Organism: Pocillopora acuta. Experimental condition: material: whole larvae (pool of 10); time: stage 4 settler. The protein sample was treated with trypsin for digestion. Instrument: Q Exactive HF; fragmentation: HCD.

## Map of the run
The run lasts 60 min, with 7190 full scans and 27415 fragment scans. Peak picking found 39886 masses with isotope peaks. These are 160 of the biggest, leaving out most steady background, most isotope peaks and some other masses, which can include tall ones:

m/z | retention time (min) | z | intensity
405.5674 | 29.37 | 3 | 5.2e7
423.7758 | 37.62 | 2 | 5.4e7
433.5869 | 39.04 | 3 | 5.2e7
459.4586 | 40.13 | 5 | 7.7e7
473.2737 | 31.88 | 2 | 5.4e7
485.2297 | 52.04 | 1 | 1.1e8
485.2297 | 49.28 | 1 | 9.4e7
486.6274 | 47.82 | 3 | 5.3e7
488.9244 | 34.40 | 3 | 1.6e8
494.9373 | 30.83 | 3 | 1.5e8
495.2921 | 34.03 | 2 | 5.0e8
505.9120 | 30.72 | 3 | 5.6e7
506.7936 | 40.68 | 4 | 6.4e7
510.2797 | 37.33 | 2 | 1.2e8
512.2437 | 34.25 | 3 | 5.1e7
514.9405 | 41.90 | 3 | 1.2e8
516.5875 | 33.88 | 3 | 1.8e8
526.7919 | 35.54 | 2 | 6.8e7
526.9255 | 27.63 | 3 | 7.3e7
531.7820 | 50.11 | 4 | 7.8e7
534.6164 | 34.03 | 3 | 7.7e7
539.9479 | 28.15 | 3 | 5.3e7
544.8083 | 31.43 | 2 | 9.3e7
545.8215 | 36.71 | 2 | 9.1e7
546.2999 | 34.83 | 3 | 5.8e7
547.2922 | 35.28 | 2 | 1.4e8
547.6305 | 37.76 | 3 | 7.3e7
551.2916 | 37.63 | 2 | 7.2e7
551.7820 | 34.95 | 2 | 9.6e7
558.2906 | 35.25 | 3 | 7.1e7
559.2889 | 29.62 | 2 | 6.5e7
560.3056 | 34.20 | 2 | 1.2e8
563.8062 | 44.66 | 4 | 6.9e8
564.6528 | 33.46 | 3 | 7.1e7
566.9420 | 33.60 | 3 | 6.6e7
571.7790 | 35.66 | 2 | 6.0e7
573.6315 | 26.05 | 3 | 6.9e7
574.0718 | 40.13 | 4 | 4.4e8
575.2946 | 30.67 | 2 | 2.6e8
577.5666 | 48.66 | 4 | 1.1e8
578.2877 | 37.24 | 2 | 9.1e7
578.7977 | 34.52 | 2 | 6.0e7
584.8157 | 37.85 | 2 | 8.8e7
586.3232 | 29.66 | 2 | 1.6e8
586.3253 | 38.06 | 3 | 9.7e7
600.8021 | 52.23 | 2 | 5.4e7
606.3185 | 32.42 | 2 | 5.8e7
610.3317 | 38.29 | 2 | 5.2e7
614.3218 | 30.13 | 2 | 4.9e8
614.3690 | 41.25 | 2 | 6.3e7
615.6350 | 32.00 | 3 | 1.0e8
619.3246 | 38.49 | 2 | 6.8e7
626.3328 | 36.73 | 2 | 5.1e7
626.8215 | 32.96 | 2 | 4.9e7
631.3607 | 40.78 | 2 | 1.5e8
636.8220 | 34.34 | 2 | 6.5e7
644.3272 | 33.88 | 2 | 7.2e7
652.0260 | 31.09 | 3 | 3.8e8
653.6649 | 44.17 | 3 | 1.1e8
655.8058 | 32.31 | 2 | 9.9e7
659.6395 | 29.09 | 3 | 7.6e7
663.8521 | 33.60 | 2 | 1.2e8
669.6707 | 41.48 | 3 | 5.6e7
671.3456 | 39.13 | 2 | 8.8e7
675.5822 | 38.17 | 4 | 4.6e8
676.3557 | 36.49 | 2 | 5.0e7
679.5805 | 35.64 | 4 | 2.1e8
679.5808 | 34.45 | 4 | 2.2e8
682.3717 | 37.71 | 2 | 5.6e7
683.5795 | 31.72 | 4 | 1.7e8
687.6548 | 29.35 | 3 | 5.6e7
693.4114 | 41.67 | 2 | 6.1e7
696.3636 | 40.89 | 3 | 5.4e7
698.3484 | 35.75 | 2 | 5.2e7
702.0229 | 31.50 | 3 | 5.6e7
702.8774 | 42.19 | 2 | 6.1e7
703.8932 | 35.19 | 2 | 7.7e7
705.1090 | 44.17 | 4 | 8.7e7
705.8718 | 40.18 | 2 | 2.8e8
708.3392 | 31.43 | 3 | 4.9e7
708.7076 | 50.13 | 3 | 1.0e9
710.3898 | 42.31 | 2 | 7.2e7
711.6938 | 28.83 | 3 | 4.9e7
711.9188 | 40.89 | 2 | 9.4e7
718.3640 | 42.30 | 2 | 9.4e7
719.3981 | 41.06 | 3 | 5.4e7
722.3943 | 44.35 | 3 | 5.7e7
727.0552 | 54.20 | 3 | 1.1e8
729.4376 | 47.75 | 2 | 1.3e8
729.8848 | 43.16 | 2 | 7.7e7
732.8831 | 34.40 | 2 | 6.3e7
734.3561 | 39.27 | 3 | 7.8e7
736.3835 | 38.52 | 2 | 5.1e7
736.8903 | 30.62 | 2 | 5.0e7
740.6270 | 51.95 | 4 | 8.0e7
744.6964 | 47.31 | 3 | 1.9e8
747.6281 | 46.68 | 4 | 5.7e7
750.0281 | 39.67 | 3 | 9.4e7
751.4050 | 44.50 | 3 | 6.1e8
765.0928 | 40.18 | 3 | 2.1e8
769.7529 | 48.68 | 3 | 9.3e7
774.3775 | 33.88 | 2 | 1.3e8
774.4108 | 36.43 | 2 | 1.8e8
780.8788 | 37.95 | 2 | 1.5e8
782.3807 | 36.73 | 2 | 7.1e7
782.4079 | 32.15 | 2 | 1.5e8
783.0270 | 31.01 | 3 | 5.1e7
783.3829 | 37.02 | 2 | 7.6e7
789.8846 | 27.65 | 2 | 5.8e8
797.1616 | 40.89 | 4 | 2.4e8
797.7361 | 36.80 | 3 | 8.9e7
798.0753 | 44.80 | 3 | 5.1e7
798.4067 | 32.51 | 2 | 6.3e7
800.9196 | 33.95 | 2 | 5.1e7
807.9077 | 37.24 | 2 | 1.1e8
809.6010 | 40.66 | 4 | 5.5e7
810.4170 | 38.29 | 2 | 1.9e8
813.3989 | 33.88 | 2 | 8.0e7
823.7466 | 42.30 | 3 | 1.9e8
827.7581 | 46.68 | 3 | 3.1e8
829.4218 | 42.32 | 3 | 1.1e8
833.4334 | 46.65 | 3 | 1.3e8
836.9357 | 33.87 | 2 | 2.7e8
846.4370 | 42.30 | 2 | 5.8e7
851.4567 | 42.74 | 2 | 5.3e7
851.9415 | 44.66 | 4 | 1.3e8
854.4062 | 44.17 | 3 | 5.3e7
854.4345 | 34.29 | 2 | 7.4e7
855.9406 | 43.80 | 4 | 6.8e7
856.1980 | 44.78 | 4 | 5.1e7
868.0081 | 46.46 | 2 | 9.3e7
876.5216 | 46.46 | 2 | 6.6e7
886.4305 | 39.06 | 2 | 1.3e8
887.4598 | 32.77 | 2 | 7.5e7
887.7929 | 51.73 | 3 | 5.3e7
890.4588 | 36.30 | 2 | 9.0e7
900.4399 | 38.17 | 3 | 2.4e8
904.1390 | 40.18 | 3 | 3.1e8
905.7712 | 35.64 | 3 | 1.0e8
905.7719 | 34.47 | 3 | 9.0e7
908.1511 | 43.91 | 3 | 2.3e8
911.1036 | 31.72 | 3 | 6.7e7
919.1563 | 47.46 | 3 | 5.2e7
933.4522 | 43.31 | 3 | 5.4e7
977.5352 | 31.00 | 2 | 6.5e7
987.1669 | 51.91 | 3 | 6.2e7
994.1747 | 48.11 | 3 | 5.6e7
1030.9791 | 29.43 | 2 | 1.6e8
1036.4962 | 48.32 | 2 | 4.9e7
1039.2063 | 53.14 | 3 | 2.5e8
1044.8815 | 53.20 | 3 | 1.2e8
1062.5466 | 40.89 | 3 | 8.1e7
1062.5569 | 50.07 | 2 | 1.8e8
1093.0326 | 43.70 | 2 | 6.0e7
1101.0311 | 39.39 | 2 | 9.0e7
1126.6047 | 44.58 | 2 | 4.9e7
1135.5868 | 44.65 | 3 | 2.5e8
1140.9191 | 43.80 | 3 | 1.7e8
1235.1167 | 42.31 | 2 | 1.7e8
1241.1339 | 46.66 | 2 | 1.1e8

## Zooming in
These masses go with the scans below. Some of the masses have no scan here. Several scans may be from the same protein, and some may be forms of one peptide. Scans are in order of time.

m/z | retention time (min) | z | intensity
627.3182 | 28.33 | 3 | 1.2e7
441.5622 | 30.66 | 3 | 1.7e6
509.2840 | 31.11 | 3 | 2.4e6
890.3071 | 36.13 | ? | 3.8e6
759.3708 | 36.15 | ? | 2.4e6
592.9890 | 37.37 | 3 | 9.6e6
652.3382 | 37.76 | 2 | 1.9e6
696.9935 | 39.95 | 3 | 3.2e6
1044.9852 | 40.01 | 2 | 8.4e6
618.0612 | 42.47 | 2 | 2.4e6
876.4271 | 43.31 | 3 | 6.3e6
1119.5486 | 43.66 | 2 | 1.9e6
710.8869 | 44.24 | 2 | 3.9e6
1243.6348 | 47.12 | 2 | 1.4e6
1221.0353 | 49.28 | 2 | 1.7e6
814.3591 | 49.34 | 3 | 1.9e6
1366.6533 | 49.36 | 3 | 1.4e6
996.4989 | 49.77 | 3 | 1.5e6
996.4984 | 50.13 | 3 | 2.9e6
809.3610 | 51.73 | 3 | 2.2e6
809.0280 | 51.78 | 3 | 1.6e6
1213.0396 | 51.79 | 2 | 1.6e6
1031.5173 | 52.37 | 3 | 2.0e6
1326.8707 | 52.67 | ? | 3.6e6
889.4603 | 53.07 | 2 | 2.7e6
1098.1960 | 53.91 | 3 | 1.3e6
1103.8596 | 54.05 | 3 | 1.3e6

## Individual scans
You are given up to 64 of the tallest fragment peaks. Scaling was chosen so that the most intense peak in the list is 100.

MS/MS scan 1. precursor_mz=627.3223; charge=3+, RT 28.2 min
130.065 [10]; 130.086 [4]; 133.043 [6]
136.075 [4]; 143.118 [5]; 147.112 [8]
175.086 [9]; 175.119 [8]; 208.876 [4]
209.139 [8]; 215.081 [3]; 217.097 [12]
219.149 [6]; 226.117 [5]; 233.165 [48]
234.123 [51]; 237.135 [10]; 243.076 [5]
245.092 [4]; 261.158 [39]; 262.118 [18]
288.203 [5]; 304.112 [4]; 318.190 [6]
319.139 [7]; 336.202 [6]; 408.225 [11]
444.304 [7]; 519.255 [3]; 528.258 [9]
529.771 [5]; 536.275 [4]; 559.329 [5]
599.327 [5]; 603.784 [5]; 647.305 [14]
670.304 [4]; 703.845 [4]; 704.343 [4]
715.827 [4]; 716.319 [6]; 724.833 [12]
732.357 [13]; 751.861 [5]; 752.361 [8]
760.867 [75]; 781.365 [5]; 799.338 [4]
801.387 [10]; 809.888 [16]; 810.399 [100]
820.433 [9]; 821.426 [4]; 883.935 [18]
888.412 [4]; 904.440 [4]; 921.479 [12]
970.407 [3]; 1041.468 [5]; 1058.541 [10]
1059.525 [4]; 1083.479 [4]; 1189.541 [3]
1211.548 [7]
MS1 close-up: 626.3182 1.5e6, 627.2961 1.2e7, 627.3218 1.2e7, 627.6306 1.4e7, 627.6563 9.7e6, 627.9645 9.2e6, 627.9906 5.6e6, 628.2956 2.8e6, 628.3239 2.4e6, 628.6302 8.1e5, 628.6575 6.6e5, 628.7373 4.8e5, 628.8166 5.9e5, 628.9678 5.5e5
Fragment matches: y1 +R (175.119), y3 +LR (444.304), y4 +D (559.329), y7 +TED (904.440), y10^2 +SNT (603.784), y11^2 +S (647.305), y12^2 +L (703.845), y13^2 +G (732.357), y14^2 +G (760.867), y15^2 +V (810.399), y16^2 +F (883.935), b2 +IF (261.158), y10-NH3 (1189.541), y14-H2O^2 (751.861), y14-NH3^2 (752.361), y15-H2O^2 (801.387), a2 (233.165), y12^2 isotope (704.343)
Interpretation: IFVGGLSSNTTEDDLRR 99%
From: RRM domain-containing protein (pdam_00010383, A0A3M6UR09, Pocillopora damicornis)
Probable second peptide in the scan: NFGLC(cam)TEHTGNLQFNK/3 at m/z 627.30, with y1 (147.112), b2 (262.118), b3 (319.139), y3 (408.225), y7 (820.433), y8 (921.479), y9 (1058.541)

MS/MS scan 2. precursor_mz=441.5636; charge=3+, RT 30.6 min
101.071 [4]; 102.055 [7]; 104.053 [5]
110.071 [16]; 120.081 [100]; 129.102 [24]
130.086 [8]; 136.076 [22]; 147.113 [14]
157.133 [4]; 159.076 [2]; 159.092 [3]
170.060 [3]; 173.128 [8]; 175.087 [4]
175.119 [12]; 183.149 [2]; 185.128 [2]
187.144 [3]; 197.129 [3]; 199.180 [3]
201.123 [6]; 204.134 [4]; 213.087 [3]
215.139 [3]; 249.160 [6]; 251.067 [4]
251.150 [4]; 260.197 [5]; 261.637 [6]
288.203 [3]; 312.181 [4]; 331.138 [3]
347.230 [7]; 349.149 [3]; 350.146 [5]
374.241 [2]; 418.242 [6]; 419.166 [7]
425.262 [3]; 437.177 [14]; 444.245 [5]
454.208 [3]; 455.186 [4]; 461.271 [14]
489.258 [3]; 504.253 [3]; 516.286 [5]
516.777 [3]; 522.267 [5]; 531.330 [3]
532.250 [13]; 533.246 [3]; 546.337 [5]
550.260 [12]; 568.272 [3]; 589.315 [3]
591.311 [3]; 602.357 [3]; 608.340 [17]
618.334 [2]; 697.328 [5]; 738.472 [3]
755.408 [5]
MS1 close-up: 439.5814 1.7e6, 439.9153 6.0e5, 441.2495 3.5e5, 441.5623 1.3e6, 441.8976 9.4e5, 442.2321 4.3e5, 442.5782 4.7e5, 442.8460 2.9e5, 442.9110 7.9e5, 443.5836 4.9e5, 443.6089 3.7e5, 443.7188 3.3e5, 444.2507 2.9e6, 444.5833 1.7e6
Fragment matches: y1 +K (147.113), y2 +L (260.197), y3 +S (347.230), y4 +N (461.271), y5 +F (608.340), y6 +F (755.408), b4 (455.186), b5 +I (568.272), b9^2 (532.250), y1-H2O (129.102), y1-NH3 (130.086), y4-NH3 (444.245), y5-NH3 (591.311), b2-H2O (213.087), b3-H2O (350.146), b4-H2O (437.177), b5-H2O (550.260), b6-H2O (697.328), a1 (102.055), int(SI-CO) (173.128), int(SI) (201.123), int(FNS-H2O) (331.138), int(FNS) (349.149), int(IFFN) (522.267), imm. H (110.071), imm. F (120.081)
Interpretation: ETHSIFFNSLK 99%
From: Dolichyl-diphosphooligosaccharide--protein glycosyltransferase 48 kDa subunit (pdam_00011888, A0A3M6V0L3, Pocillopora damicornis)

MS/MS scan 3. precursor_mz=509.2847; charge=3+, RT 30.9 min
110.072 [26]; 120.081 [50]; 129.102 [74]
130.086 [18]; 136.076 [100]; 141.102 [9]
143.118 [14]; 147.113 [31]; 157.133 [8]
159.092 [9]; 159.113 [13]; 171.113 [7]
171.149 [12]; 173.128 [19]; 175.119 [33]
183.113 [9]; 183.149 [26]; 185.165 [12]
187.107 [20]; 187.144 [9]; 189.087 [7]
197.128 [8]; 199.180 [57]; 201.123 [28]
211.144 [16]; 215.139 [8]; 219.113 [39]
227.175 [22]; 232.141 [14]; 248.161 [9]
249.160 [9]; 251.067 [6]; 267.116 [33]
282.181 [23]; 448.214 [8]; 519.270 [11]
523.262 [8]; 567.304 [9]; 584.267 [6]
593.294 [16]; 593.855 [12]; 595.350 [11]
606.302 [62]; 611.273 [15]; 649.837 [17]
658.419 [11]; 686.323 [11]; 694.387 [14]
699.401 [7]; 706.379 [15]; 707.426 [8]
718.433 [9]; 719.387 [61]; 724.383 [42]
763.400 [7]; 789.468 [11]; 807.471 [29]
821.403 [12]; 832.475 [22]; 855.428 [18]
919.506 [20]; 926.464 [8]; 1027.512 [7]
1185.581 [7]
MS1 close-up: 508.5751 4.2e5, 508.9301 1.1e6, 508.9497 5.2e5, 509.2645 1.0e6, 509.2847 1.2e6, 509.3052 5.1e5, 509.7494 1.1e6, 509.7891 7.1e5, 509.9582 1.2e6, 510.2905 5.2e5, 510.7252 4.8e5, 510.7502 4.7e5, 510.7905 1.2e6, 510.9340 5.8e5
Fragment matches: y1 +K (147.113), y6 (763.400), y7 +Y (926.464), y8 +T (1027.512), y10 +SA (1185.581), y10^2 (593.294), y11^2 +L (649.837), y12^2 +L (706.379), b2 +LL (227.175), y1-H2O (129.102), y1-NH3 (130.086), a2 (199.180), imm. Y (136.076)
Interpretation: LLLSATYKEDMLK picked at isotope +1 95%
From: VWFA domain-containing protein (pdam_00004062, A0A3M6UC26, Pocillopora damicornis)

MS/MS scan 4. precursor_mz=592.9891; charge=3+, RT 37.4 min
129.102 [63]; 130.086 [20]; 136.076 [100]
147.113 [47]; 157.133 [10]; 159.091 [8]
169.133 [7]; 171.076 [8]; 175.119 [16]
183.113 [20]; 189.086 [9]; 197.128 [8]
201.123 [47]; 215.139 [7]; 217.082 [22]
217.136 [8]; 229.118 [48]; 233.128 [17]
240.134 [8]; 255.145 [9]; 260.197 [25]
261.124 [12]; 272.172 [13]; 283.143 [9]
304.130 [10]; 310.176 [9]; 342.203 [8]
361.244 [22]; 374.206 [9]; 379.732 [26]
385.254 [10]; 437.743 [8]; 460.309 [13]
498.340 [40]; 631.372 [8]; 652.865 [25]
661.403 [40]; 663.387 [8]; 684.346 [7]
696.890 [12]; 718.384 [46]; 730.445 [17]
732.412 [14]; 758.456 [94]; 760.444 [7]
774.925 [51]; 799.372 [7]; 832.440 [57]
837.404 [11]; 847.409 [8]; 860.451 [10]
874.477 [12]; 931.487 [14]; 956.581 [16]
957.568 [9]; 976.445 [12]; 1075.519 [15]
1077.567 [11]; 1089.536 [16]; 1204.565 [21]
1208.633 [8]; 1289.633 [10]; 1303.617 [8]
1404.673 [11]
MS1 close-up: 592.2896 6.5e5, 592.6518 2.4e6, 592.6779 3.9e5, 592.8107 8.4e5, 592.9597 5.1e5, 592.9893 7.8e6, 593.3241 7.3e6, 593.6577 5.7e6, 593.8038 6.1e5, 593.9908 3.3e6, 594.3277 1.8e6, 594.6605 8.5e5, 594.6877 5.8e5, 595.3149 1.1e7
Fragment matches: y1 +K (147.113), y10 (1075.519), b10 (1089.536), b11 +D (1204.565), y1-H2O (129.102), y1-NH3 (130.086)
Interpretation: KVQIETDSSTDTPPKK picked at isotope +3 35% / something else 65%
From: Ubiquitin carboxyl-terminal hydrolase (pdam_00005183, A0A3M6T567, Pocillopora damicornis), if the peptide is right

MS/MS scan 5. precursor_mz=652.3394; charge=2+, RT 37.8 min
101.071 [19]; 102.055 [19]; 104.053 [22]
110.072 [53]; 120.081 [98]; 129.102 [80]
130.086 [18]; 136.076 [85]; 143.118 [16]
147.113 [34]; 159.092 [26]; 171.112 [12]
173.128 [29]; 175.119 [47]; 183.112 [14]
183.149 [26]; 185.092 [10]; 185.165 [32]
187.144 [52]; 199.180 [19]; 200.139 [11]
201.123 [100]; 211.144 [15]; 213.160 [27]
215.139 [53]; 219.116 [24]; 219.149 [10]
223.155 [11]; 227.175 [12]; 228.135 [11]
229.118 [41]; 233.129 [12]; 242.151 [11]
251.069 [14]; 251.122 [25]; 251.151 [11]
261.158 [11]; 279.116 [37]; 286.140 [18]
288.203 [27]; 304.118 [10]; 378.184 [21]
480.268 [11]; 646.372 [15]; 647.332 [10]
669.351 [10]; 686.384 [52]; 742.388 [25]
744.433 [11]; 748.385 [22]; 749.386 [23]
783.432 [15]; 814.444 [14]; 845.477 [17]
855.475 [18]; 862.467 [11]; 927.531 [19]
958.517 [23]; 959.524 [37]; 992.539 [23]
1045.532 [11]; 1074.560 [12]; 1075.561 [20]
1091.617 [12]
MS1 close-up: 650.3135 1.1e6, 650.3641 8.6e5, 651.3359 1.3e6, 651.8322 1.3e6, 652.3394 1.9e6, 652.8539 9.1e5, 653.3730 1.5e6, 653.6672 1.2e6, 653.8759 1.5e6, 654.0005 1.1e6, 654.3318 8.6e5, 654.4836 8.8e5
Fragment matches: y1 +R (175.119), y5 (742.388), y6 +L (855.475), y8 +GY (1075.561), b2 +DL (229.118), b3 +G (286.140), a2 (201.123), imm. Q (101.071), imm. Y (136.076)
Interpretation: DLGYLYLYQR 98%
From: Ubiquitin carboxyl-terminal hydrolase (pdam_00005183, A0A3M6T567, Pocillopora damicornis)
Probable second peptide in the scan: MFVLQPVSDIR/2 at m/z 652.85, with b2 (279.116), y2 (288.203), b3 (378.184), y6 (686.384), y7 (814.444), y8 (927.531)

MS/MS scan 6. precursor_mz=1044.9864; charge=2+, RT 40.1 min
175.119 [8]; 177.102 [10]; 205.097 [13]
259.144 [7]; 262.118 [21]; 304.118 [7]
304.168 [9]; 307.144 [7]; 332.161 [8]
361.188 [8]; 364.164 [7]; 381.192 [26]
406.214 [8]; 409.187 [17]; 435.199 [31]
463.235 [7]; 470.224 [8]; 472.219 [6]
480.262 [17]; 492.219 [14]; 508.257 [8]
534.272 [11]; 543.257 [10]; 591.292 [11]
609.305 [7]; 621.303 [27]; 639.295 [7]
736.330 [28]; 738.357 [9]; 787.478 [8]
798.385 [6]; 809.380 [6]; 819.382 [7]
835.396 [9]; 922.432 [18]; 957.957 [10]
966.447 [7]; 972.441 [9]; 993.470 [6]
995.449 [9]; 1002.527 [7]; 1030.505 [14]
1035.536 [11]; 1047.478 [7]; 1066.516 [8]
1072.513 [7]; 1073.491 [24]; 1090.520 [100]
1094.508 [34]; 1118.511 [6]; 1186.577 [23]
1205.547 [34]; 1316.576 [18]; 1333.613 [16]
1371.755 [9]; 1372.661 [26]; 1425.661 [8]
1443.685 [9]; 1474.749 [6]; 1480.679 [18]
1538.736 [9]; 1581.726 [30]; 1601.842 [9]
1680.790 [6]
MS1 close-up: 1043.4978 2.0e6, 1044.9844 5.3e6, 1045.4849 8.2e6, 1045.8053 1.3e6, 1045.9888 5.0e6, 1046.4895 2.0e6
Fragment matches: y3 +C(cam)QK (435.199), y4 +V (534.272), y5 +S (621.303), y6 +D (736.330), y7 +V (835.396), y8 +S (922.432), y9 +A (993.470), y10 +P (1090.520), y11 +D (1205.547), y12 +Q (1333.613), y13 +F (1480.679), y14 +T (1581.726), y15 +V (1680.790), b2 +GF (205.097), b3 +G (262.118), b4 +F (409.187), b5 +V (508.257), b6 +T (609.305), y10-H2O (1072.513), y10-NH3 (1073.491), y12-NH3 (1316.576), b6-H2O (591.292), b7-H2O (738.357), a2 (177.102), a4 (381.192), a5 (480.262), int(GFV) (304.168), int(PASVD) (470.224)
Interpretation: GFGFVTFQDPASVDSVC(cam)QK 99%
From: RRM domain-containing protein (pdam_00010383, A0A3M6UR09, Pocillopora damicornis)

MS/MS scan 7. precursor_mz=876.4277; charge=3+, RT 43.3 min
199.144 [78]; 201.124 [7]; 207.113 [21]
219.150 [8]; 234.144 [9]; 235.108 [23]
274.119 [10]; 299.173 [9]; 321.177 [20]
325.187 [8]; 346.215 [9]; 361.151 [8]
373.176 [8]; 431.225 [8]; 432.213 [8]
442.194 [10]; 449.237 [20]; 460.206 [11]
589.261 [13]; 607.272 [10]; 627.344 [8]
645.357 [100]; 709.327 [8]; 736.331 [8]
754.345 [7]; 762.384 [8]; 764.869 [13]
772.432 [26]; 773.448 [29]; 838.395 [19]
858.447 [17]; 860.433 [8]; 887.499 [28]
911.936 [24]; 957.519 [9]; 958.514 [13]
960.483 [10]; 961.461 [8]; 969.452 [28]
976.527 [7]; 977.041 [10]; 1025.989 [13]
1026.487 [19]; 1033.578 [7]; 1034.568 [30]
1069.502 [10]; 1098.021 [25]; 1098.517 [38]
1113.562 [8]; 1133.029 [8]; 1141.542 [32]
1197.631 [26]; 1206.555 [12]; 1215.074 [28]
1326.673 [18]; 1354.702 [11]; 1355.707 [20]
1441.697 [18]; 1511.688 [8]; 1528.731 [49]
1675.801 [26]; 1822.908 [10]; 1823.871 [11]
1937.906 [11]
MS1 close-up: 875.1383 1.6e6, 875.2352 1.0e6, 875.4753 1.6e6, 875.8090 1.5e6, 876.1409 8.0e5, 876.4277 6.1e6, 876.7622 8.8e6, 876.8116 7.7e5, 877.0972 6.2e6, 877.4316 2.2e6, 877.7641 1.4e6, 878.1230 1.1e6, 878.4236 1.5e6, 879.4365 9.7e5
Fragment matches: y2 +SK (234.144), y3 +S (321.177), y4 +Q (449.237), y6 +PV (645.357), y7 +K (773.448), y8 +N (887.499), y9 +F (1034.568), y10 +Y (1197.631), y11 +E (1326.673), y12 +D (1441.697), y13 +S (1528.731), y13^2 (764.869), y14 +F (1675.801), y14^2 (838.395), y15^2 +F (911.936), y16 +D (1937.906), y16^2 (969.452), y17^2 +L (1025.989), y18^2 +S (1069.502), y19^2 +G (1098.021), y20^2 +S (1141.542), y21^2 +F (1215.074), b2 +VV (199.144), b3 +F (346.215), y4-H2O (431.225), y4-NH3 (432.213), y6-H2O (627.344), y13-NH3 (1511.688), y20-NH3^2 (1133.029), y21-NH3^2 (1206.555), int(SL) (201.124), int(FS-CO) (207.113), int(FS) (235.108), int(PVQ) (325.187), y17^2 isotope (1026.487), y19^2 isotope (1098.517)
Interpretation: VVFSGSLDFFSDEYFNKPVQSSK 99%
From: Dolichyl-diphosphooligosaccharide--protein glycosyltransferase 48 kDa subunit (pdam_00011888, A0A3M6V0L3, Pocillopora damicornis)

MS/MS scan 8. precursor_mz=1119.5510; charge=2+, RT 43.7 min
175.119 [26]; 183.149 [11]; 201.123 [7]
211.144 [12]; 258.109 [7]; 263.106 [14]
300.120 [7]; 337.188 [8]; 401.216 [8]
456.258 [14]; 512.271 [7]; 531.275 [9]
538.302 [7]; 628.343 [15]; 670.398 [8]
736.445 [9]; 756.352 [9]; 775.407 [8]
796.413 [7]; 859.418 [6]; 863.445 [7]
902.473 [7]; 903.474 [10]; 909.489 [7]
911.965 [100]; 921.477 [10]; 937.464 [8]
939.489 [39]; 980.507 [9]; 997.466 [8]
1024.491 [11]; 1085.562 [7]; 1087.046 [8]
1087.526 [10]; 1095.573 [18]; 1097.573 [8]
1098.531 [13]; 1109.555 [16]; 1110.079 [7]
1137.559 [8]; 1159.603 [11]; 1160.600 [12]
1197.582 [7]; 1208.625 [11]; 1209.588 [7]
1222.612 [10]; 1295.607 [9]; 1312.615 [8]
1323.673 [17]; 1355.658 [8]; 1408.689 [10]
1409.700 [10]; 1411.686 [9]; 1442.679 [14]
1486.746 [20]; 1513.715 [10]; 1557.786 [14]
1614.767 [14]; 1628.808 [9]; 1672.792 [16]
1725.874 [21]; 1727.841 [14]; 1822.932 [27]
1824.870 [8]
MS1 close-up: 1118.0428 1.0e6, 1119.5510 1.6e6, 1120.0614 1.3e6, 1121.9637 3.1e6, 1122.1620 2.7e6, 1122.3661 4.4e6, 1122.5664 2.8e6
Fragment matches: y1 +R (175.119), y4 +YSI (538.302), y6 +VV (736.445), y8 +ED (980.507), y9 +E (1109.555), y10 +I (1222.612), y11 +T (1323.673), y12 +Y (1486.746), y13 +A (1557.786), y14 +A (1628.808), y15 +P (1725.874), y15^2 (863.445), y16 +P (1822.932), y16^2 (911.965), b3 +AGE (258.109), int(PPAA) (337.188)
Interpretation: AGEASPPAAYTIEEDVVYSIR 99%
From: Dolichyl-diphosphooligosaccharide--protein glycosyltransferase 48 kDa subunit (pdam_00011888, A0A3M6V0L3, Pocillopora damicornis)
Probable second peptide in the scan: LPDSVLTASSMLSATYAPGMAR/2 at m/z 1120.06, with b2 (211.144), b5 (512.271), y5 (531.275), y9 (937.464), y10 (1024.491), y14 (1442.679), y15 (1513.715), y16 (1614.767), y17 (1727.841)

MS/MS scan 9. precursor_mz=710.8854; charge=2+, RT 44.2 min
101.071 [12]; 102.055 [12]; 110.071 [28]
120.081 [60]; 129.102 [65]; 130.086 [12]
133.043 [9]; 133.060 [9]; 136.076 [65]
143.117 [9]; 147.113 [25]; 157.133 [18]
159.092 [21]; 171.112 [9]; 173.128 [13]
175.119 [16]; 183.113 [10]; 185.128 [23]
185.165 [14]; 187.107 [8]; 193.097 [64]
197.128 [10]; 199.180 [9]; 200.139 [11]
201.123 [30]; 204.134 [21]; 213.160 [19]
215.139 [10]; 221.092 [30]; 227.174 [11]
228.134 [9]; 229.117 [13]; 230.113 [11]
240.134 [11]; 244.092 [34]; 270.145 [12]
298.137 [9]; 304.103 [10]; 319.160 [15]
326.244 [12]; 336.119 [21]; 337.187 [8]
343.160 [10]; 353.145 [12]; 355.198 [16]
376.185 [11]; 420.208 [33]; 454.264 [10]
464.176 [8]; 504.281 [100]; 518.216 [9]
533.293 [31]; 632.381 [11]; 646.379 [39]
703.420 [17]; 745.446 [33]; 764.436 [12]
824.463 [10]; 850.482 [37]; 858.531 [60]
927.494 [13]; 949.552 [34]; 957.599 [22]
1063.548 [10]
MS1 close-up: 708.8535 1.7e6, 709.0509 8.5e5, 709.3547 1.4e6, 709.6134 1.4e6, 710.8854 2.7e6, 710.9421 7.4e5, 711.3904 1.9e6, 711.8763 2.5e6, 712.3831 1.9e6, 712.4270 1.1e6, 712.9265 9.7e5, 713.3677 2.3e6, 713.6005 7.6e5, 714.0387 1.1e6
Fragment matches: y1 +K (147.113), y2 +G (204.134), y3 +D (319.160), y4 +T (420.208), y5 +L (533.293), y6 +L (646.379), y7 +V (745.446), y8 +L (858.531), y9 +V (957.599), b2 +GY (221.092), b3 +D (336.119), b4 +Q (464.176), y1-H2O (129.102), y1-NH3 (130.086), y2-NH3 (187.107), a2 (193.097), int(LVL) (326.244), int(DQV) (343.160), imm. Q (101.071), imm. Y (136.076)
Interpretation: GYDQVLVLLTDGK 99%
From: VWFA domain-containing protein (pdam_00004062, A0A3M6UC26, Pocillopora damicornis)

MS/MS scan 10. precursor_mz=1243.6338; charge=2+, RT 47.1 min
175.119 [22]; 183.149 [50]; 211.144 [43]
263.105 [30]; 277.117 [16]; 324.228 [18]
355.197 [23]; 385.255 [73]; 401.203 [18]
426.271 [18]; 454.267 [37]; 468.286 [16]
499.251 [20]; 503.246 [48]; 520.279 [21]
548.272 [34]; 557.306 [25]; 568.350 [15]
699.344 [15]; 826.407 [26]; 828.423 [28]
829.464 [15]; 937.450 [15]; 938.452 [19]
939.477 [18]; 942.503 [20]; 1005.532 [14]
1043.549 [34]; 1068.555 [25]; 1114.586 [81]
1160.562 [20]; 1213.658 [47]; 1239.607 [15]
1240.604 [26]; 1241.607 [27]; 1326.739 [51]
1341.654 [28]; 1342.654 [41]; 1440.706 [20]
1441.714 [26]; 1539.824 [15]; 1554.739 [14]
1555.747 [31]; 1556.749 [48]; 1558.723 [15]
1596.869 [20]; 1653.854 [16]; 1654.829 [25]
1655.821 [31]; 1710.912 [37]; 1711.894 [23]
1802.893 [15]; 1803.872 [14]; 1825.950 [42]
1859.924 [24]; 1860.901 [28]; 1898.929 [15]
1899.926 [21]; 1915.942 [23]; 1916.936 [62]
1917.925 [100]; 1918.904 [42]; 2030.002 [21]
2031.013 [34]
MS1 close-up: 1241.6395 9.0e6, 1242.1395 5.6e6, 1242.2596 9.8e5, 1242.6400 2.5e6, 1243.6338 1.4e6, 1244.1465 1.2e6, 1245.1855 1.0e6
Fragment matches: y1 +R (175.119), y3 +PI (385.255), y5 +GD (557.306), y9 (942.503), y10 +T (1043.549), y11 +A (1114.586), y12 +V (1213.658), y13 +L (1326.739), y16 +GNV (1596.869), y18 +GG (1710.912), y19 +D (1825.950), b4 (401.203), b5 +F (548.272), b12 (1160.562), a5 (520.279), int(NVLV) (426.271)
Interpretation: AITDFIDGGGNVLVATNSAIGDPIR 90%
From: Dolichyl-diphosphooligosaccharide--protein glycosyltransferase 48 kDa subunit (pdam_00011888, A0A3M6V0L3, Pocillopora damicornis)

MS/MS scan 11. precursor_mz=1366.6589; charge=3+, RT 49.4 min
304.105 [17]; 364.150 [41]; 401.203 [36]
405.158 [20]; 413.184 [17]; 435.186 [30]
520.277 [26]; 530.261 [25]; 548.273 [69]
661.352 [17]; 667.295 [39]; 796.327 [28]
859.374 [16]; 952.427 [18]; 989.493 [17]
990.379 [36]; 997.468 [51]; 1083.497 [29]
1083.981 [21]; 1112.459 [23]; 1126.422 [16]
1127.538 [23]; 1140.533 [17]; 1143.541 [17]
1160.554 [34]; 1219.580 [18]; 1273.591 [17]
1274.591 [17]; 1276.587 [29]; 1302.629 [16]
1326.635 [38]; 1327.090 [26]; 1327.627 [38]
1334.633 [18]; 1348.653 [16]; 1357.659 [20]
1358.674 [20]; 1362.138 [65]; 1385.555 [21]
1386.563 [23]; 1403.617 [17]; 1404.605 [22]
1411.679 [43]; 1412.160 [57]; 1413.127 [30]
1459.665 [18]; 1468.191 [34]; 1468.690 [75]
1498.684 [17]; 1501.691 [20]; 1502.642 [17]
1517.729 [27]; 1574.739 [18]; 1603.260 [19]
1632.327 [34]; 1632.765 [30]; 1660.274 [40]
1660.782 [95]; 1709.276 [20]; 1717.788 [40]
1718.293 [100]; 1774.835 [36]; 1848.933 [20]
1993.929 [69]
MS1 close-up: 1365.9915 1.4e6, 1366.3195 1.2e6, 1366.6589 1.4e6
Fragment matches: y5 (667.295), y6 +E (796.327), y8 +GV (952.427), y9 +C(cam) (1112.459), y12 +GSE (1385.555), y17 (1993.929), y17^2 (997.468), y19^2 +GD (1083.497), y23^2 (1276.587), y24^2 +T (1327.090), y26^2 +VA (1412.160), y27^2 +L (1468.690), y32^2 (1660.782), y33^2 +D (1718.293), y34^2 +I (1774.835), b4 (401.203), b5 +F (548.273), b6 +I (661.352), b12 (1160.554), y26-NH3^2 (1403.617), y27-H2O^2 (1459.665), y33-H2O^2 (1709.276), b5-H2O (530.261), b12-NH3 (1143.541), a5 (520.277), int(TDF) (364.150), y12 isotope (1386.563)
Interpretation: AITDFIDGGGNVLVATN(deam)SAIGDPIRELGSEC(cam)GVEFDEEK picked at isotope +2 65% / AITDFIDGGGNVLVATNSAIGDPIRELGSEC(cam)GVEFDEEK picked at isotope +3 25%
Deamidation and a 13C precursor both add about 1 Da.
From: Dolichyl-diphosphooligosaccharide--protein glycosyltransferase 48 kDa subunit (pdam_00011888, A0A3M6V0L3, Pocillopora damicornis)

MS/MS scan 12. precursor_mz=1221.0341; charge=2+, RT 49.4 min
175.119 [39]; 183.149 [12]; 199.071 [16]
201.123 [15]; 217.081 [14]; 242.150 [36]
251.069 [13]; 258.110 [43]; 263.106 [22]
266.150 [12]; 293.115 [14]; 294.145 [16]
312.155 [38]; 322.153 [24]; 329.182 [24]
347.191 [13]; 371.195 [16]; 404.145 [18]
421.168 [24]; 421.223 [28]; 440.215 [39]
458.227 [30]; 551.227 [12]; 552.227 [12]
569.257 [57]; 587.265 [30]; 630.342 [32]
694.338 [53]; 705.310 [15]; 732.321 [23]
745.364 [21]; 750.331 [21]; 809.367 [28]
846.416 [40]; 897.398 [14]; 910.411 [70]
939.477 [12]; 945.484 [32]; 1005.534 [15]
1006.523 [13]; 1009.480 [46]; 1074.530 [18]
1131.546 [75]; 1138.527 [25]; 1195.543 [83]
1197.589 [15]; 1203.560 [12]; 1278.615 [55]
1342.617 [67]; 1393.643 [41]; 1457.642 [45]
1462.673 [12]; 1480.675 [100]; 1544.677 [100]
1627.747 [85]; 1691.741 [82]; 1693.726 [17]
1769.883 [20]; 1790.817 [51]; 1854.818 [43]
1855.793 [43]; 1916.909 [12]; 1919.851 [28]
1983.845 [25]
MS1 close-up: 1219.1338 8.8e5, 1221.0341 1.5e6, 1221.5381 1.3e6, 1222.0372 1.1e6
Fragment matches: y1 +R (175.119), y2 +M(ox) (322.153), y3 +V (421.223), y5 +C(cam)I (694.338), y6 +D (809.367), y7 +T (910.411), y8 +V (1009.480), y9 +E (1138.527), y10 +G (1195.543), y11 +F (1342.617), y12 +D (1457.642), y13 +S (1544.677), y14 +F (1691.741), y15 +Y (1854.818), y16 +E (1983.845), b2 +ES (217.081), b4 +LQ (458.227), b5 +E (587.265), b6 +Y (750.331), b7 +F (897.398), y5-CH4SO (630.342), y6-CH4SO (745.364), y7-CH4SO (846.416), y8-CH4SO (945.484), y9-CH4SO (1074.530), y10-CH4SO (1131.546), y11-CH4SO (1278.615), y12-CH4SO (1393.643), y13-CH4SO (1480.675), y14-CH4SO (1627.747), y15-CH4SO (1790.817), y16-CH4SO (1919.851), b2-H2O (199.071), b3-H2O (312.155), b4-H2O (440.215), b5-H2O (569.257), b6-H2O (732.321), int(SL) (201.123), int(LQ) (242.150), int(QE) (258.110), int(EY) (293.115), int(SLQ) (329.182), int(LQE) (371.195)
Interpretation: ESLQEYFSDFGEVTDC(cam)IVM(ox)R 99%
From: RRM domain-containing protein (pdam_00010383, A0A3M6UR09, Pocillopora damicornis)

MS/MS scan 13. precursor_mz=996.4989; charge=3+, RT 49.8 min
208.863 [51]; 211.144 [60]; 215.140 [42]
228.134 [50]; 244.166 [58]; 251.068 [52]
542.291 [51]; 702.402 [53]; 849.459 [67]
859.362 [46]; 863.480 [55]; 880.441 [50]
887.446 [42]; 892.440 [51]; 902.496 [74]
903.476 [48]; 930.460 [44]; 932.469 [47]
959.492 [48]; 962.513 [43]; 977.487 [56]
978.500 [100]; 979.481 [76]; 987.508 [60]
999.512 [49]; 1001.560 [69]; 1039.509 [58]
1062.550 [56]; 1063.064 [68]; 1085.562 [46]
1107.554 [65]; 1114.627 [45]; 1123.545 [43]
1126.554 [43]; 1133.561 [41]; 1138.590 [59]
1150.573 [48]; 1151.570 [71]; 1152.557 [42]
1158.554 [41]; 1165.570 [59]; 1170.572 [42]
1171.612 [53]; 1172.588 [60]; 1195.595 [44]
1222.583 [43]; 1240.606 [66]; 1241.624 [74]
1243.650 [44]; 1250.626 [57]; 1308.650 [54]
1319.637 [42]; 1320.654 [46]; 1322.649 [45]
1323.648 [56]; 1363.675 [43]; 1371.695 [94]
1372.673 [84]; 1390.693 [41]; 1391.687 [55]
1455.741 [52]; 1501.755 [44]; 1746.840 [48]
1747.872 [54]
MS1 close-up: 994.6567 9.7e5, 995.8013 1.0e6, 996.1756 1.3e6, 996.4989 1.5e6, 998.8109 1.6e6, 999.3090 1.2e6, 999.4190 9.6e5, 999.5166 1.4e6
Fragment matches: y7 (702.402), y8 +F (849.459), y9 +E (978.500), y10 +E (1107.554), y13 +PSV (1390.693), b9 (1151.570), b10 +V (1250.626), y13-H2O (1372.673), b9-H2O (1133.561), b16-NH3^2 (932.469), y13 isotope (1391.687)
Interpretation: YGEFLYQHLVIFSPSVEEFGGSLNVR 90%
From: Dolichyl-diphosphooligosaccharide--protein glycosyltransferase 48 kDa subunit (pdam_00011888, A0A3M6V0L3, Pocillopora damicornis)

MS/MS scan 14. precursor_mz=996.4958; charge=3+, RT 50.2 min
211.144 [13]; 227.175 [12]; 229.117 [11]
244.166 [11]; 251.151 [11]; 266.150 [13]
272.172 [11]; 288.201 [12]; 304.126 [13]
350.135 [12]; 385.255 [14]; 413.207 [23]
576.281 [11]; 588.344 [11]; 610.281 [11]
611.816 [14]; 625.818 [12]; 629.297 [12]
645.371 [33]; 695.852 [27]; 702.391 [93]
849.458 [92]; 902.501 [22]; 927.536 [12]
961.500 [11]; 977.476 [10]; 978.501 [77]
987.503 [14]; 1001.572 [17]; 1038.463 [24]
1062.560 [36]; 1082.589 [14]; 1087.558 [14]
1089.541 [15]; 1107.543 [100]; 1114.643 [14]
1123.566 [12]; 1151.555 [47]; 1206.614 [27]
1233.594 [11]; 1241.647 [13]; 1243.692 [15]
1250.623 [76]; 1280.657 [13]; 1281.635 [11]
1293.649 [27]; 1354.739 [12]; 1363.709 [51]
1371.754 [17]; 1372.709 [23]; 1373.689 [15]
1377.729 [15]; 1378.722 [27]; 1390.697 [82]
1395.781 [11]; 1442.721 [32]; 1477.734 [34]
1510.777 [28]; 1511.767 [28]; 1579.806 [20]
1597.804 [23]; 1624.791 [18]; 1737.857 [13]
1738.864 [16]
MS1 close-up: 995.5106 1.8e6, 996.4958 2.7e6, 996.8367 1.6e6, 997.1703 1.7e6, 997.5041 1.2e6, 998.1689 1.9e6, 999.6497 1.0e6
Same precursor as scan 13 and at about the same time. Recurring here: scan 13's b9, b10, y7, y8, y9, y10 and y13.
Fragment matches: y5 (588.344), y6 +G (645.371), y7 +G (702.391), y8 +F (849.458), y9 +E (978.501), y10 +E (1107.543), y11 +V (1206.614), y12 +S (1293.649), y13 +P (1390.697), y13^2 (695.852), y14 +S (1477.734), y15 +F (1624.791), b3 +YGE (350.135), b5 +FL (610.281), b8 +YQH (1038.463), b9 +L (1151.555), b9^2 (576.281), b10 +V (1250.623), b10^2 (625.818), b11 +I (1363.709), b12 +F (1510.777), b13 +S (1597.804), y10-H2O (1089.541), b10-NH3 (1233.594), b13-H2O (1579.806), a9 (1123.566), int(VE) (229.117), int(HL) (251.151), int(PSVE) (413.207), b12 isotope (1511.767)
Interpretation: YGEFLYQHLVIFSPSVEEFGGSLNVR 90%
From: Dolichyl-diphosphooligosaccharide--protein glycosyltransferase 48 kDa subunit (pdam_00011888, A0A3M6V0L3, Pocillopora damicornis)

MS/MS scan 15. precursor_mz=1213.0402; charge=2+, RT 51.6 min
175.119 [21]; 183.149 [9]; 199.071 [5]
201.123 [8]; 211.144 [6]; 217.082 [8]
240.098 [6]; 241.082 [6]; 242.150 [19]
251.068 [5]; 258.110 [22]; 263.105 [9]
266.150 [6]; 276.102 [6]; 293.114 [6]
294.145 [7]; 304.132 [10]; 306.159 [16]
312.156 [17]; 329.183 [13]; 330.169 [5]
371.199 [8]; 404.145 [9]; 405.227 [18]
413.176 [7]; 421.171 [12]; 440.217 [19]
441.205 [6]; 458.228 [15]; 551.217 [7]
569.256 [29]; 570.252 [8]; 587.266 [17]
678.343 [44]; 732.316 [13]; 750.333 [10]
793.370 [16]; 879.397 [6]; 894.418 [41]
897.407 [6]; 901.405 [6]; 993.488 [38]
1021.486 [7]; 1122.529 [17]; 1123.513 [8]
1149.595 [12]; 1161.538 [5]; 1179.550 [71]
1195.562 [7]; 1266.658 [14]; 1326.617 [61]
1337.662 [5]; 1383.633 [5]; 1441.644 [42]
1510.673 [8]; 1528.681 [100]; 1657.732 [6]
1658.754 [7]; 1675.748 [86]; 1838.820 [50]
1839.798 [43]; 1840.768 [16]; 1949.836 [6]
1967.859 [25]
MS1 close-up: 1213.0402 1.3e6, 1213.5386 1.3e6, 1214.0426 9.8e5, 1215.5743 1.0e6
Against scan 12, this peptide measures about 15.99 Da lighter. The peaks in common include that scan's b2, b4, b5, b6, b7 and y1. Moved by the same mass: scan 12's y2 to 306.159, y3 to 405.227, y5 to 678.343, y6 to 793.370, y7 to 894.418.
Fragment matches: y1 +R (175.119), y2 +M (306.159), y3 +V (405.227), y5 +C(cam)I (678.343), y6 +D (793.370), y7 +T (894.418), y8 +V (993.488), y9 +E (1122.529), y10 +G (1179.550), y11 +F (1326.617), y12 +D (1441.644), y13 +S (1528.681), y14 +F (1675.748), y15 +Y (1838.820), y16 +E (1967.859), b2 +ES (217.082), b3 +L (330.169), b4 +Q (458.228), b5 +E (587.266), b6 +Y (750.333), b7 +F (897.407), y10-H2O (1161.538), y13-H2O (1510.673), y14-H2O (1657.732), y16-H2O (1949.836), b2-H2O (199.071), b3-H2O (312.156), b4-H2O (440.217), b5-H2O (569.256), b6-H2O (732.316), b7-H2O (879.397), int(SL) (201.123), int(QE-H2O) (240.098), int(LQ) (242.150), int(QE) (258.110), int(EY) (293.114), int(SLQ) (329.183), int(QEY) (421.171)
Interpretation: ESLQEYFSDFGEVTDC(cam)IVMR 99%
From: RRM domain-containing protein (pdam_00010383, A0A3M6UR09, Pocillopora damicornis)

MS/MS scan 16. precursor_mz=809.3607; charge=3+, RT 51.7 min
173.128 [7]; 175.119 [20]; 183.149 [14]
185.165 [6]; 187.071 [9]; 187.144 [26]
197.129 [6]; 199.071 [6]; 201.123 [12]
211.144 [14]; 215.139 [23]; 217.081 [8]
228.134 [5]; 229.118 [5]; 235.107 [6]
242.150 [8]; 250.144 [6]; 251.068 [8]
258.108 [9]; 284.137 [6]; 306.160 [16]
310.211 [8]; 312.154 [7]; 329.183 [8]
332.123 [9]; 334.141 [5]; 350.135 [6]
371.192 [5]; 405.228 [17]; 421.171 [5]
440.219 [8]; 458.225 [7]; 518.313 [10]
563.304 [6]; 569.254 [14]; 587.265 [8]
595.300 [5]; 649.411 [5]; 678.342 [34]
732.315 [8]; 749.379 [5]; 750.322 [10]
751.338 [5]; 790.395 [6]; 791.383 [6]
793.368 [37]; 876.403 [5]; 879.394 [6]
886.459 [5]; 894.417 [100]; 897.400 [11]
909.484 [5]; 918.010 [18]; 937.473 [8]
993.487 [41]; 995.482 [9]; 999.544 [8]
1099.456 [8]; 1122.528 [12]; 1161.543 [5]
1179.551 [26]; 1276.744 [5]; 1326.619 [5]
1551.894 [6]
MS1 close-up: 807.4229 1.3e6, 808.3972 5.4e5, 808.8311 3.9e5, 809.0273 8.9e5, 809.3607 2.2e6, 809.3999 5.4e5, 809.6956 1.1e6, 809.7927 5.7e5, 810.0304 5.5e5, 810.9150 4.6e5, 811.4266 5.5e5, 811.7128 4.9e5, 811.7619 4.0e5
Fragment matches: y1 +R (175.119), y2 +M (306.160), y3 +V (405.228), y4 +I (518.313), y5 +C(cam) (678.342), y6 +D (793.368), y7 +T (894.417), y8 +V (993.487), y9 +E (1122.528), y10 +G (1179.551), y11 +F (1326.619), b2 +ES (217.081), b4 +LQ (458.225), b5 +E (587.265), b7 +YF (897.400), b9 +SD (1099.456), y7-H2O (876.403), y10-H2O (1161.543), b2-H2O (199.071), b3-H2O (312.154), b5-H2O (569.254), b6-H2O (732.315), b7-H2O (879.394), int(SL-CO) (173.128), int(GE) (187.071), int(SL) (201.123), int(EV) (229.118), int(FS) (235.107), int(LQ) (242.150), int(QE) (258.108), int(SLQ) (329.183), int(FSD-H2O) (332.123), int(FGE) (334.141), int(FSD) (350.135), int(LQE) (371.192), int(QEY) (421.171)
Interpretation: ESLQEYFSDFGEVTDC(cam)IVMR picked at isotope +1 99%
From: RRM domain-containing protein (pdam_00010383, A0A3M6UR09, Pocillopora damicornis)

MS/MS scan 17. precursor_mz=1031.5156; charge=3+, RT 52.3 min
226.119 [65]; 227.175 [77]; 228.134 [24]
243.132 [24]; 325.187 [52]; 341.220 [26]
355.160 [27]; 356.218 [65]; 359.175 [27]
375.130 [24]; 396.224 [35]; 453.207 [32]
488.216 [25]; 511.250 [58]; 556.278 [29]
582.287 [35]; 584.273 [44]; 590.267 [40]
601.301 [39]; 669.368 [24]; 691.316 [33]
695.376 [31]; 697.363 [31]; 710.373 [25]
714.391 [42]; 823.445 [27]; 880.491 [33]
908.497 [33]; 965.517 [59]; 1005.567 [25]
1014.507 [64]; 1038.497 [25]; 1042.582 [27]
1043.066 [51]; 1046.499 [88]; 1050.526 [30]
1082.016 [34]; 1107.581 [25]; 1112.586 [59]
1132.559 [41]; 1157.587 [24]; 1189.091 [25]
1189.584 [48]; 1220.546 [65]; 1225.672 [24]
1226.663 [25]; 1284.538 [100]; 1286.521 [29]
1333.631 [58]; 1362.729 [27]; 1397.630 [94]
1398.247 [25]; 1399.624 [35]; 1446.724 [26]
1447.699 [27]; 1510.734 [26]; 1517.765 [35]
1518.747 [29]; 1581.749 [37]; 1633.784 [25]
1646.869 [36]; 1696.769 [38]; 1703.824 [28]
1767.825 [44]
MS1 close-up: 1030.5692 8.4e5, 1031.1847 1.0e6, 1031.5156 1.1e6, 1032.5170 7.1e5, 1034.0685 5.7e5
Fragment matches: no ion series assigned
Interpretation: unknown
A peptide near this m/z would explain some peaks: LLEMNLLTAPQVADAILGNQM(ox)FTHYDR/3 at m/z 1030.85, with b2 (227.175), b3 (356.218), y3 (453.207), y4 (590.267), b5 (601.301), y5 (691.316), y10 (1284.538), y11 (1397.630), y13 (1581.749), y14 (1696.769)

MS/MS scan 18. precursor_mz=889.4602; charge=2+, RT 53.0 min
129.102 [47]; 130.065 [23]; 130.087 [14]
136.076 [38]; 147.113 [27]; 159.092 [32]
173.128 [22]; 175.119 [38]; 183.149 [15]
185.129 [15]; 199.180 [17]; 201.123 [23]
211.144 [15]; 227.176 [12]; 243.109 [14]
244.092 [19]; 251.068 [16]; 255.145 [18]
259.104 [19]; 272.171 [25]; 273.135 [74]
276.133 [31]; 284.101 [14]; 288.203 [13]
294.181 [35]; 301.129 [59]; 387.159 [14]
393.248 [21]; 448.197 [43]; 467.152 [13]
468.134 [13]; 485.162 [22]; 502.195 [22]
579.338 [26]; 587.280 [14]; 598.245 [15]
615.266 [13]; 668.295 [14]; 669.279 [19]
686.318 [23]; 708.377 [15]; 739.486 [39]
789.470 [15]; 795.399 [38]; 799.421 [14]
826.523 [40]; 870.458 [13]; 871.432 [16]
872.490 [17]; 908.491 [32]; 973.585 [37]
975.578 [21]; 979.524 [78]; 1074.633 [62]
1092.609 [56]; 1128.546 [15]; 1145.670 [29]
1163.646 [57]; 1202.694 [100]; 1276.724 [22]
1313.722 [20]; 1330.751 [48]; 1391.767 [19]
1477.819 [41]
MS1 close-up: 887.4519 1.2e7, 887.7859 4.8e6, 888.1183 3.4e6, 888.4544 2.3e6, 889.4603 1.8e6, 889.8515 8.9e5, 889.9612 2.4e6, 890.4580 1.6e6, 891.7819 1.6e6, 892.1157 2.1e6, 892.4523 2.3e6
Fragment matches: y1 +K (147.113), y2 +F (294.181), y3 +V (393.248), y4 +W (579.338), y5 +E (708.377), y6 +S (795.399), y7 +L (908.491), y8 +A (979.524), y9 +I (1092.609), y10 +A (1163.646), y11 +L (1276.724), y12 +D (1391.767), b3 +SGN (259.104), b4 +Q (387.159), b5 +D (502.195), b6 +L (615.266), b7 +A (686.318), y1-H2O (129.102), y1-NH3 (130.087), b5-NH3 (485.162), b6-NH3 (598.245), b7-H2O (668.295), b7-NH3 (669.279), a6 (587.280), imm. W (159.092)
Interpretation: SGNQDLAIALSEWVFK 99%
From: Dolichyl-diphosphooligosaccharide--protein glycosyltransferase 48 kDa subunit (pdam_00011888, A0A3M6V0L3, Pocillopora damicornis)

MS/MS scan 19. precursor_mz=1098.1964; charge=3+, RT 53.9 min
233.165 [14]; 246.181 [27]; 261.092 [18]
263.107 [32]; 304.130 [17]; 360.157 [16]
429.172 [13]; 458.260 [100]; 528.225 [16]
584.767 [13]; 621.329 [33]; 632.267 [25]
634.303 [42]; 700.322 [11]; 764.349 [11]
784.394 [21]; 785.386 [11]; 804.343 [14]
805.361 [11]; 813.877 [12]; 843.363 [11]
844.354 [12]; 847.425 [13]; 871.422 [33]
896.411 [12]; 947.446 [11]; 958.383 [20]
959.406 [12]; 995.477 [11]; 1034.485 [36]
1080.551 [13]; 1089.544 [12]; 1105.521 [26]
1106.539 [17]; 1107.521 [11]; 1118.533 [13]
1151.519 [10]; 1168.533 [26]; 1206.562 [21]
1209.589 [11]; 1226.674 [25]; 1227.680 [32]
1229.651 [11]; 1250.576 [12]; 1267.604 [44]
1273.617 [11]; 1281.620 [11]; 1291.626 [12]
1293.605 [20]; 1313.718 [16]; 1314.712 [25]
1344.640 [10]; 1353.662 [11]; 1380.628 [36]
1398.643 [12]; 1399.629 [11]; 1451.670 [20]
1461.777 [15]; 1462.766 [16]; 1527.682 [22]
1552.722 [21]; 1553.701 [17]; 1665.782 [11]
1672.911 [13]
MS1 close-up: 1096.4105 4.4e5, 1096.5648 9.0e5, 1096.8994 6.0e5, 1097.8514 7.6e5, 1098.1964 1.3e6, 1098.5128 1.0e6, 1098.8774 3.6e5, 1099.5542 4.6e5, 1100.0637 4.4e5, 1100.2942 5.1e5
Fragment matches: y2 +VK (246.181), y4 +PD (458.260), y5 +Y (621.329), y6 +Y (784.394), y7 +S (871.422), y8 +Y (1034.485), y9 +A (1105.521), y10 +T (1206.562), y11 +S (1293.605), y12 +S (1380.628), y13 +A (1451.670), y14 +T (1552.722), y15 +L (1665.782), y17^2 +EV (947.446), b7 (632.267), b9 +PD (844.354), b10 +N (958.383), b12 +PL (1168.533), b13 +V (1267.604), b14 +M (1398.643), b15 +E (1527.682), y23-NH3^2 (1273.617), b12-NH3 (1151.519), b13-NH3 (1250.576), int(ME) (261.092), int(VME) (360.157)
Interpretation: GVGMTADPDNPLVMEVLTASSTAYSYYPDVK picked at isotope +1 90%
From: Dolichyl-diphosphooligosaccharide--protein glycosyltransferase 48 kDa subunit (pdam_00011888, A0A3M6V0L3, Pocillopora damicornis)

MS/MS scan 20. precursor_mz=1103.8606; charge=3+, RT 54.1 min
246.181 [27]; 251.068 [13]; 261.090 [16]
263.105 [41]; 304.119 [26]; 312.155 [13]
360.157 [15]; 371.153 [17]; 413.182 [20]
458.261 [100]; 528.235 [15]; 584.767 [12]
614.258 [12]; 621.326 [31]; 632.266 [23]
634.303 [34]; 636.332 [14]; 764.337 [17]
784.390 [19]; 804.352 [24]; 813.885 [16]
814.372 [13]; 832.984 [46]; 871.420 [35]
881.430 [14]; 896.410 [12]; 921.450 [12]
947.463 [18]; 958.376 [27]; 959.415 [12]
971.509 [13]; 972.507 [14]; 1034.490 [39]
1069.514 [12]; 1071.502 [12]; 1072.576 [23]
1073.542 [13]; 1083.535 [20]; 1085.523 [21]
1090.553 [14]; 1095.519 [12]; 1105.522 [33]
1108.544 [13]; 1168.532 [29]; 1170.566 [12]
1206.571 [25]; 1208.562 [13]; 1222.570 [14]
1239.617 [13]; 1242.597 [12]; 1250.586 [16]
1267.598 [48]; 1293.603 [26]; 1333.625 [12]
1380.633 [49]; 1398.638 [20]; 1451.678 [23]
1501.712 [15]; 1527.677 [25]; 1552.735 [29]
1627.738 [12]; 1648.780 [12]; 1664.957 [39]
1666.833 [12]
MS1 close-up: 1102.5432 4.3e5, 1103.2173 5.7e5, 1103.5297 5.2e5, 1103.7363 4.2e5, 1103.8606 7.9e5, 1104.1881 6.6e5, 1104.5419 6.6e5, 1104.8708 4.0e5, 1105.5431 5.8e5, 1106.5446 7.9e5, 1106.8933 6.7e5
Fragment matches: y2 +VK (246.181), y4 +PD (458.261), y5 +Y (621.326), y6 +Y (784.390), y7 +S (871.420), y8 +Y (1034.490), y9 +A (1105.522), y10 +T (1206.571), y11 +S (1293.603), y12 +S (1380.633), y13 +A (1451.678), y17^2 (947.463), b7 (632.266), b12 (1168.532), b13 +V (1267.598), y15-NH3 (1648.780), b7-H2O (614.258), b13-NH3 (1250.586), int(PDV) (312.155), int(PDNPLV) (636.332)
Interpretation: GVGMTADPDNPLVM(ox)EVLTASSTAYSYYPDVK picked at isotope +2 99%
From: Dolichyl-diphosphooligosaccharide--protein glycosyltransferase 48 kDa subunit (pdam_00011888, A0A3M6V0L3, Pocillopora damicornis)

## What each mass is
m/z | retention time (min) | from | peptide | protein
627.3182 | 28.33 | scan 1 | IFVGGLSSNTTEDDLRR | RRM domain-containing protein (A0A3M6UR09)
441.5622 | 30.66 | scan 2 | ETHSIFFNSLK | Dolichyl-diphosphooligosaccharide--protein glycosyltransferase 48 kDa subunit (A0A3M6V0L3)
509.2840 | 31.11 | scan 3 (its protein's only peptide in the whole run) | LLLSATYKEDMLK picked at isotope +1 | VWFA domain-containing protein (A0A3M6UC26) (rests on one peptide)
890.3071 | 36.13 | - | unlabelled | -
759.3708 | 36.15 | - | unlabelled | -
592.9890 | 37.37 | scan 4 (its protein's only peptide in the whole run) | KVQIETDSSTDTPPKK picked at isotope +3 (only a guess) | Ubiquitin carboxyl-terminal hydrolase (A0A3M6T567), if the peptide is right (rests on one peptide)
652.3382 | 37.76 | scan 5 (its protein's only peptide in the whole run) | DLGYLYLYQR | Ubiquitin carboxyl-terminal hydrolase (A0A3M6T567) (rests on one peptide)
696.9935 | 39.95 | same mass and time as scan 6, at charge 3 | GFGFVTFQDPASVDSVC(cam)QK | RRM domain-containing protein (A0A3M6UR09)
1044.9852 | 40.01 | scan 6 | GFGFVTFQDPASVDSVC(cam)QK | RRM domain-containing protein (A0A3M6UR09)
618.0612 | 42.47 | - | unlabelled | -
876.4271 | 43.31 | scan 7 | VVFSGSLDFFSDEYFNKPVQSSK | Dolichyl-diphosphooligosaccharide--protein glycosyltransferase 48 kDa subunit (A0A3M6V0L3)
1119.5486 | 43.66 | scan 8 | AGEASPPAAYTIEEDVVYSIR | Dolichyl-diphosphooligosaccharide--protein glycosyltransferase 48 kDa subunit (A0A3M6V0L3)
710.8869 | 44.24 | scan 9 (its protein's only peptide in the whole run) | GYDQVLVLLTDGK | VWFA domain-containing protein (A0A3M6UC26) (rests on one peptide)
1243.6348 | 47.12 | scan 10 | AITDFIDGGGNVLVATNSAIGDPIR | Dolichyl-diphosphooligosaccharide--protein glycosyltransferase 48 kDa subunit (A0A3M6V0L3)
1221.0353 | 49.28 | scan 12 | ESLQEYFSDFGEVTDC(cam)IVM(ox)R | RRM domain-containing protein (A0A3M6UR09)
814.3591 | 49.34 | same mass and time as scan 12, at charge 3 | ESLQEYFSDFGEVTDC(cam)IVM(ox)R | RRM domain-containing protein (A0A3M6UR09)
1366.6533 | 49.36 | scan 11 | AITDFIDGGGNVLVATN(deam)SAIGDPIRELGSEC(cam)GVEFDEEK picked at isotope +2 (uncertain) | Dolichyl-diphosphooligosaccharide--protein glycosyltransferase 48 kDa subunit (A0A3M6V0L3)
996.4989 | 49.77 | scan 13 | YGEFLYQHLVIFSPSVEEFGGSLNVR | Dolichyl-diphosphooligosaccharide--protein glycosyltransferase 48 kDa subunit (A0A3M6V0L3)
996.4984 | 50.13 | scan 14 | YGEFLYQHLVIFSPSVEEFGGSLNVR | Dolichyl-diphosphooligosaccharide--protein glycosyltransferase 48 kDa subunit (A0A3M6V0L3)
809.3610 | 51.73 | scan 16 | ESLQEYFSDFGEVTDC(cam)IVMR picked at isotope +1 | RRM domain-containing protein (A0A3M6UR09)
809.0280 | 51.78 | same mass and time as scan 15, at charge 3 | ESLQEYFSDFGEVTDC(cam)IVMR | RRM domain-containing protein (A0A3M6UR09)
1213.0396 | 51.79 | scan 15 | ESLQEYFSDFGEVTDC(cam)IVMR | RRM domain-containing protein (A0A3M6UR09)
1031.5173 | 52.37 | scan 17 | unlabelled | -
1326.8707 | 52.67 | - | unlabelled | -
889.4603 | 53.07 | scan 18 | SGNQDLAIALSEWVFK | Dolichyl-diphosphooligosaccharide--protein glycosyltransferase 48 kDa subunit (A0A3M6V0L3)
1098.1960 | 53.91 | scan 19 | GVGMTADPDNPLVMEVLTASSTAYSYYPDVK picked at isotope +1 | Dolichyl-diphosphooligosaccharide--protein glycosyltransferase 48 kDa subunit (A0A3M6V0L3)
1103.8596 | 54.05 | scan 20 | GVGMTADPDNPLVM(ox)EVLTASSTAYSYYPDVK picked at isotope +2 | Dolichyl-diphosphooligosaccharide--protein glycosyltransferase 48 kDa subunit (A0A3M6V0L3)

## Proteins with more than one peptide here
- Scans 1, 6, 12, 15 and 16: 3 peptides of RRM domain-containing protein (pdam_00010383, A0A3M6UR09, Pocillopora damicornis). These scans cover residues 31-50, 99-117 and 162-178 of its 448 residues.
- Scans 2, 7, 8, 10, 11, 13, 14, 18, 19 and 20: 8 peptides of Dolichyl-diphosphooligosaccharide--protein glycosyltransferase 48 kDa subunit (pdam_00011888, A0A3M6V0L3, Pocillopora damicornis). These scans cover residues 45-55, 76-140, 214-244, 270-292, 301-316 and 331-351 of its 474 residues.
- Scans 3 and 9: 2 peptides of VWFA domain-containing protein (pdam_00004062, A0A3M6UC26, Pocillopora damicornis). These scans cover residues 131-143 and 182-194 of its 282 residues.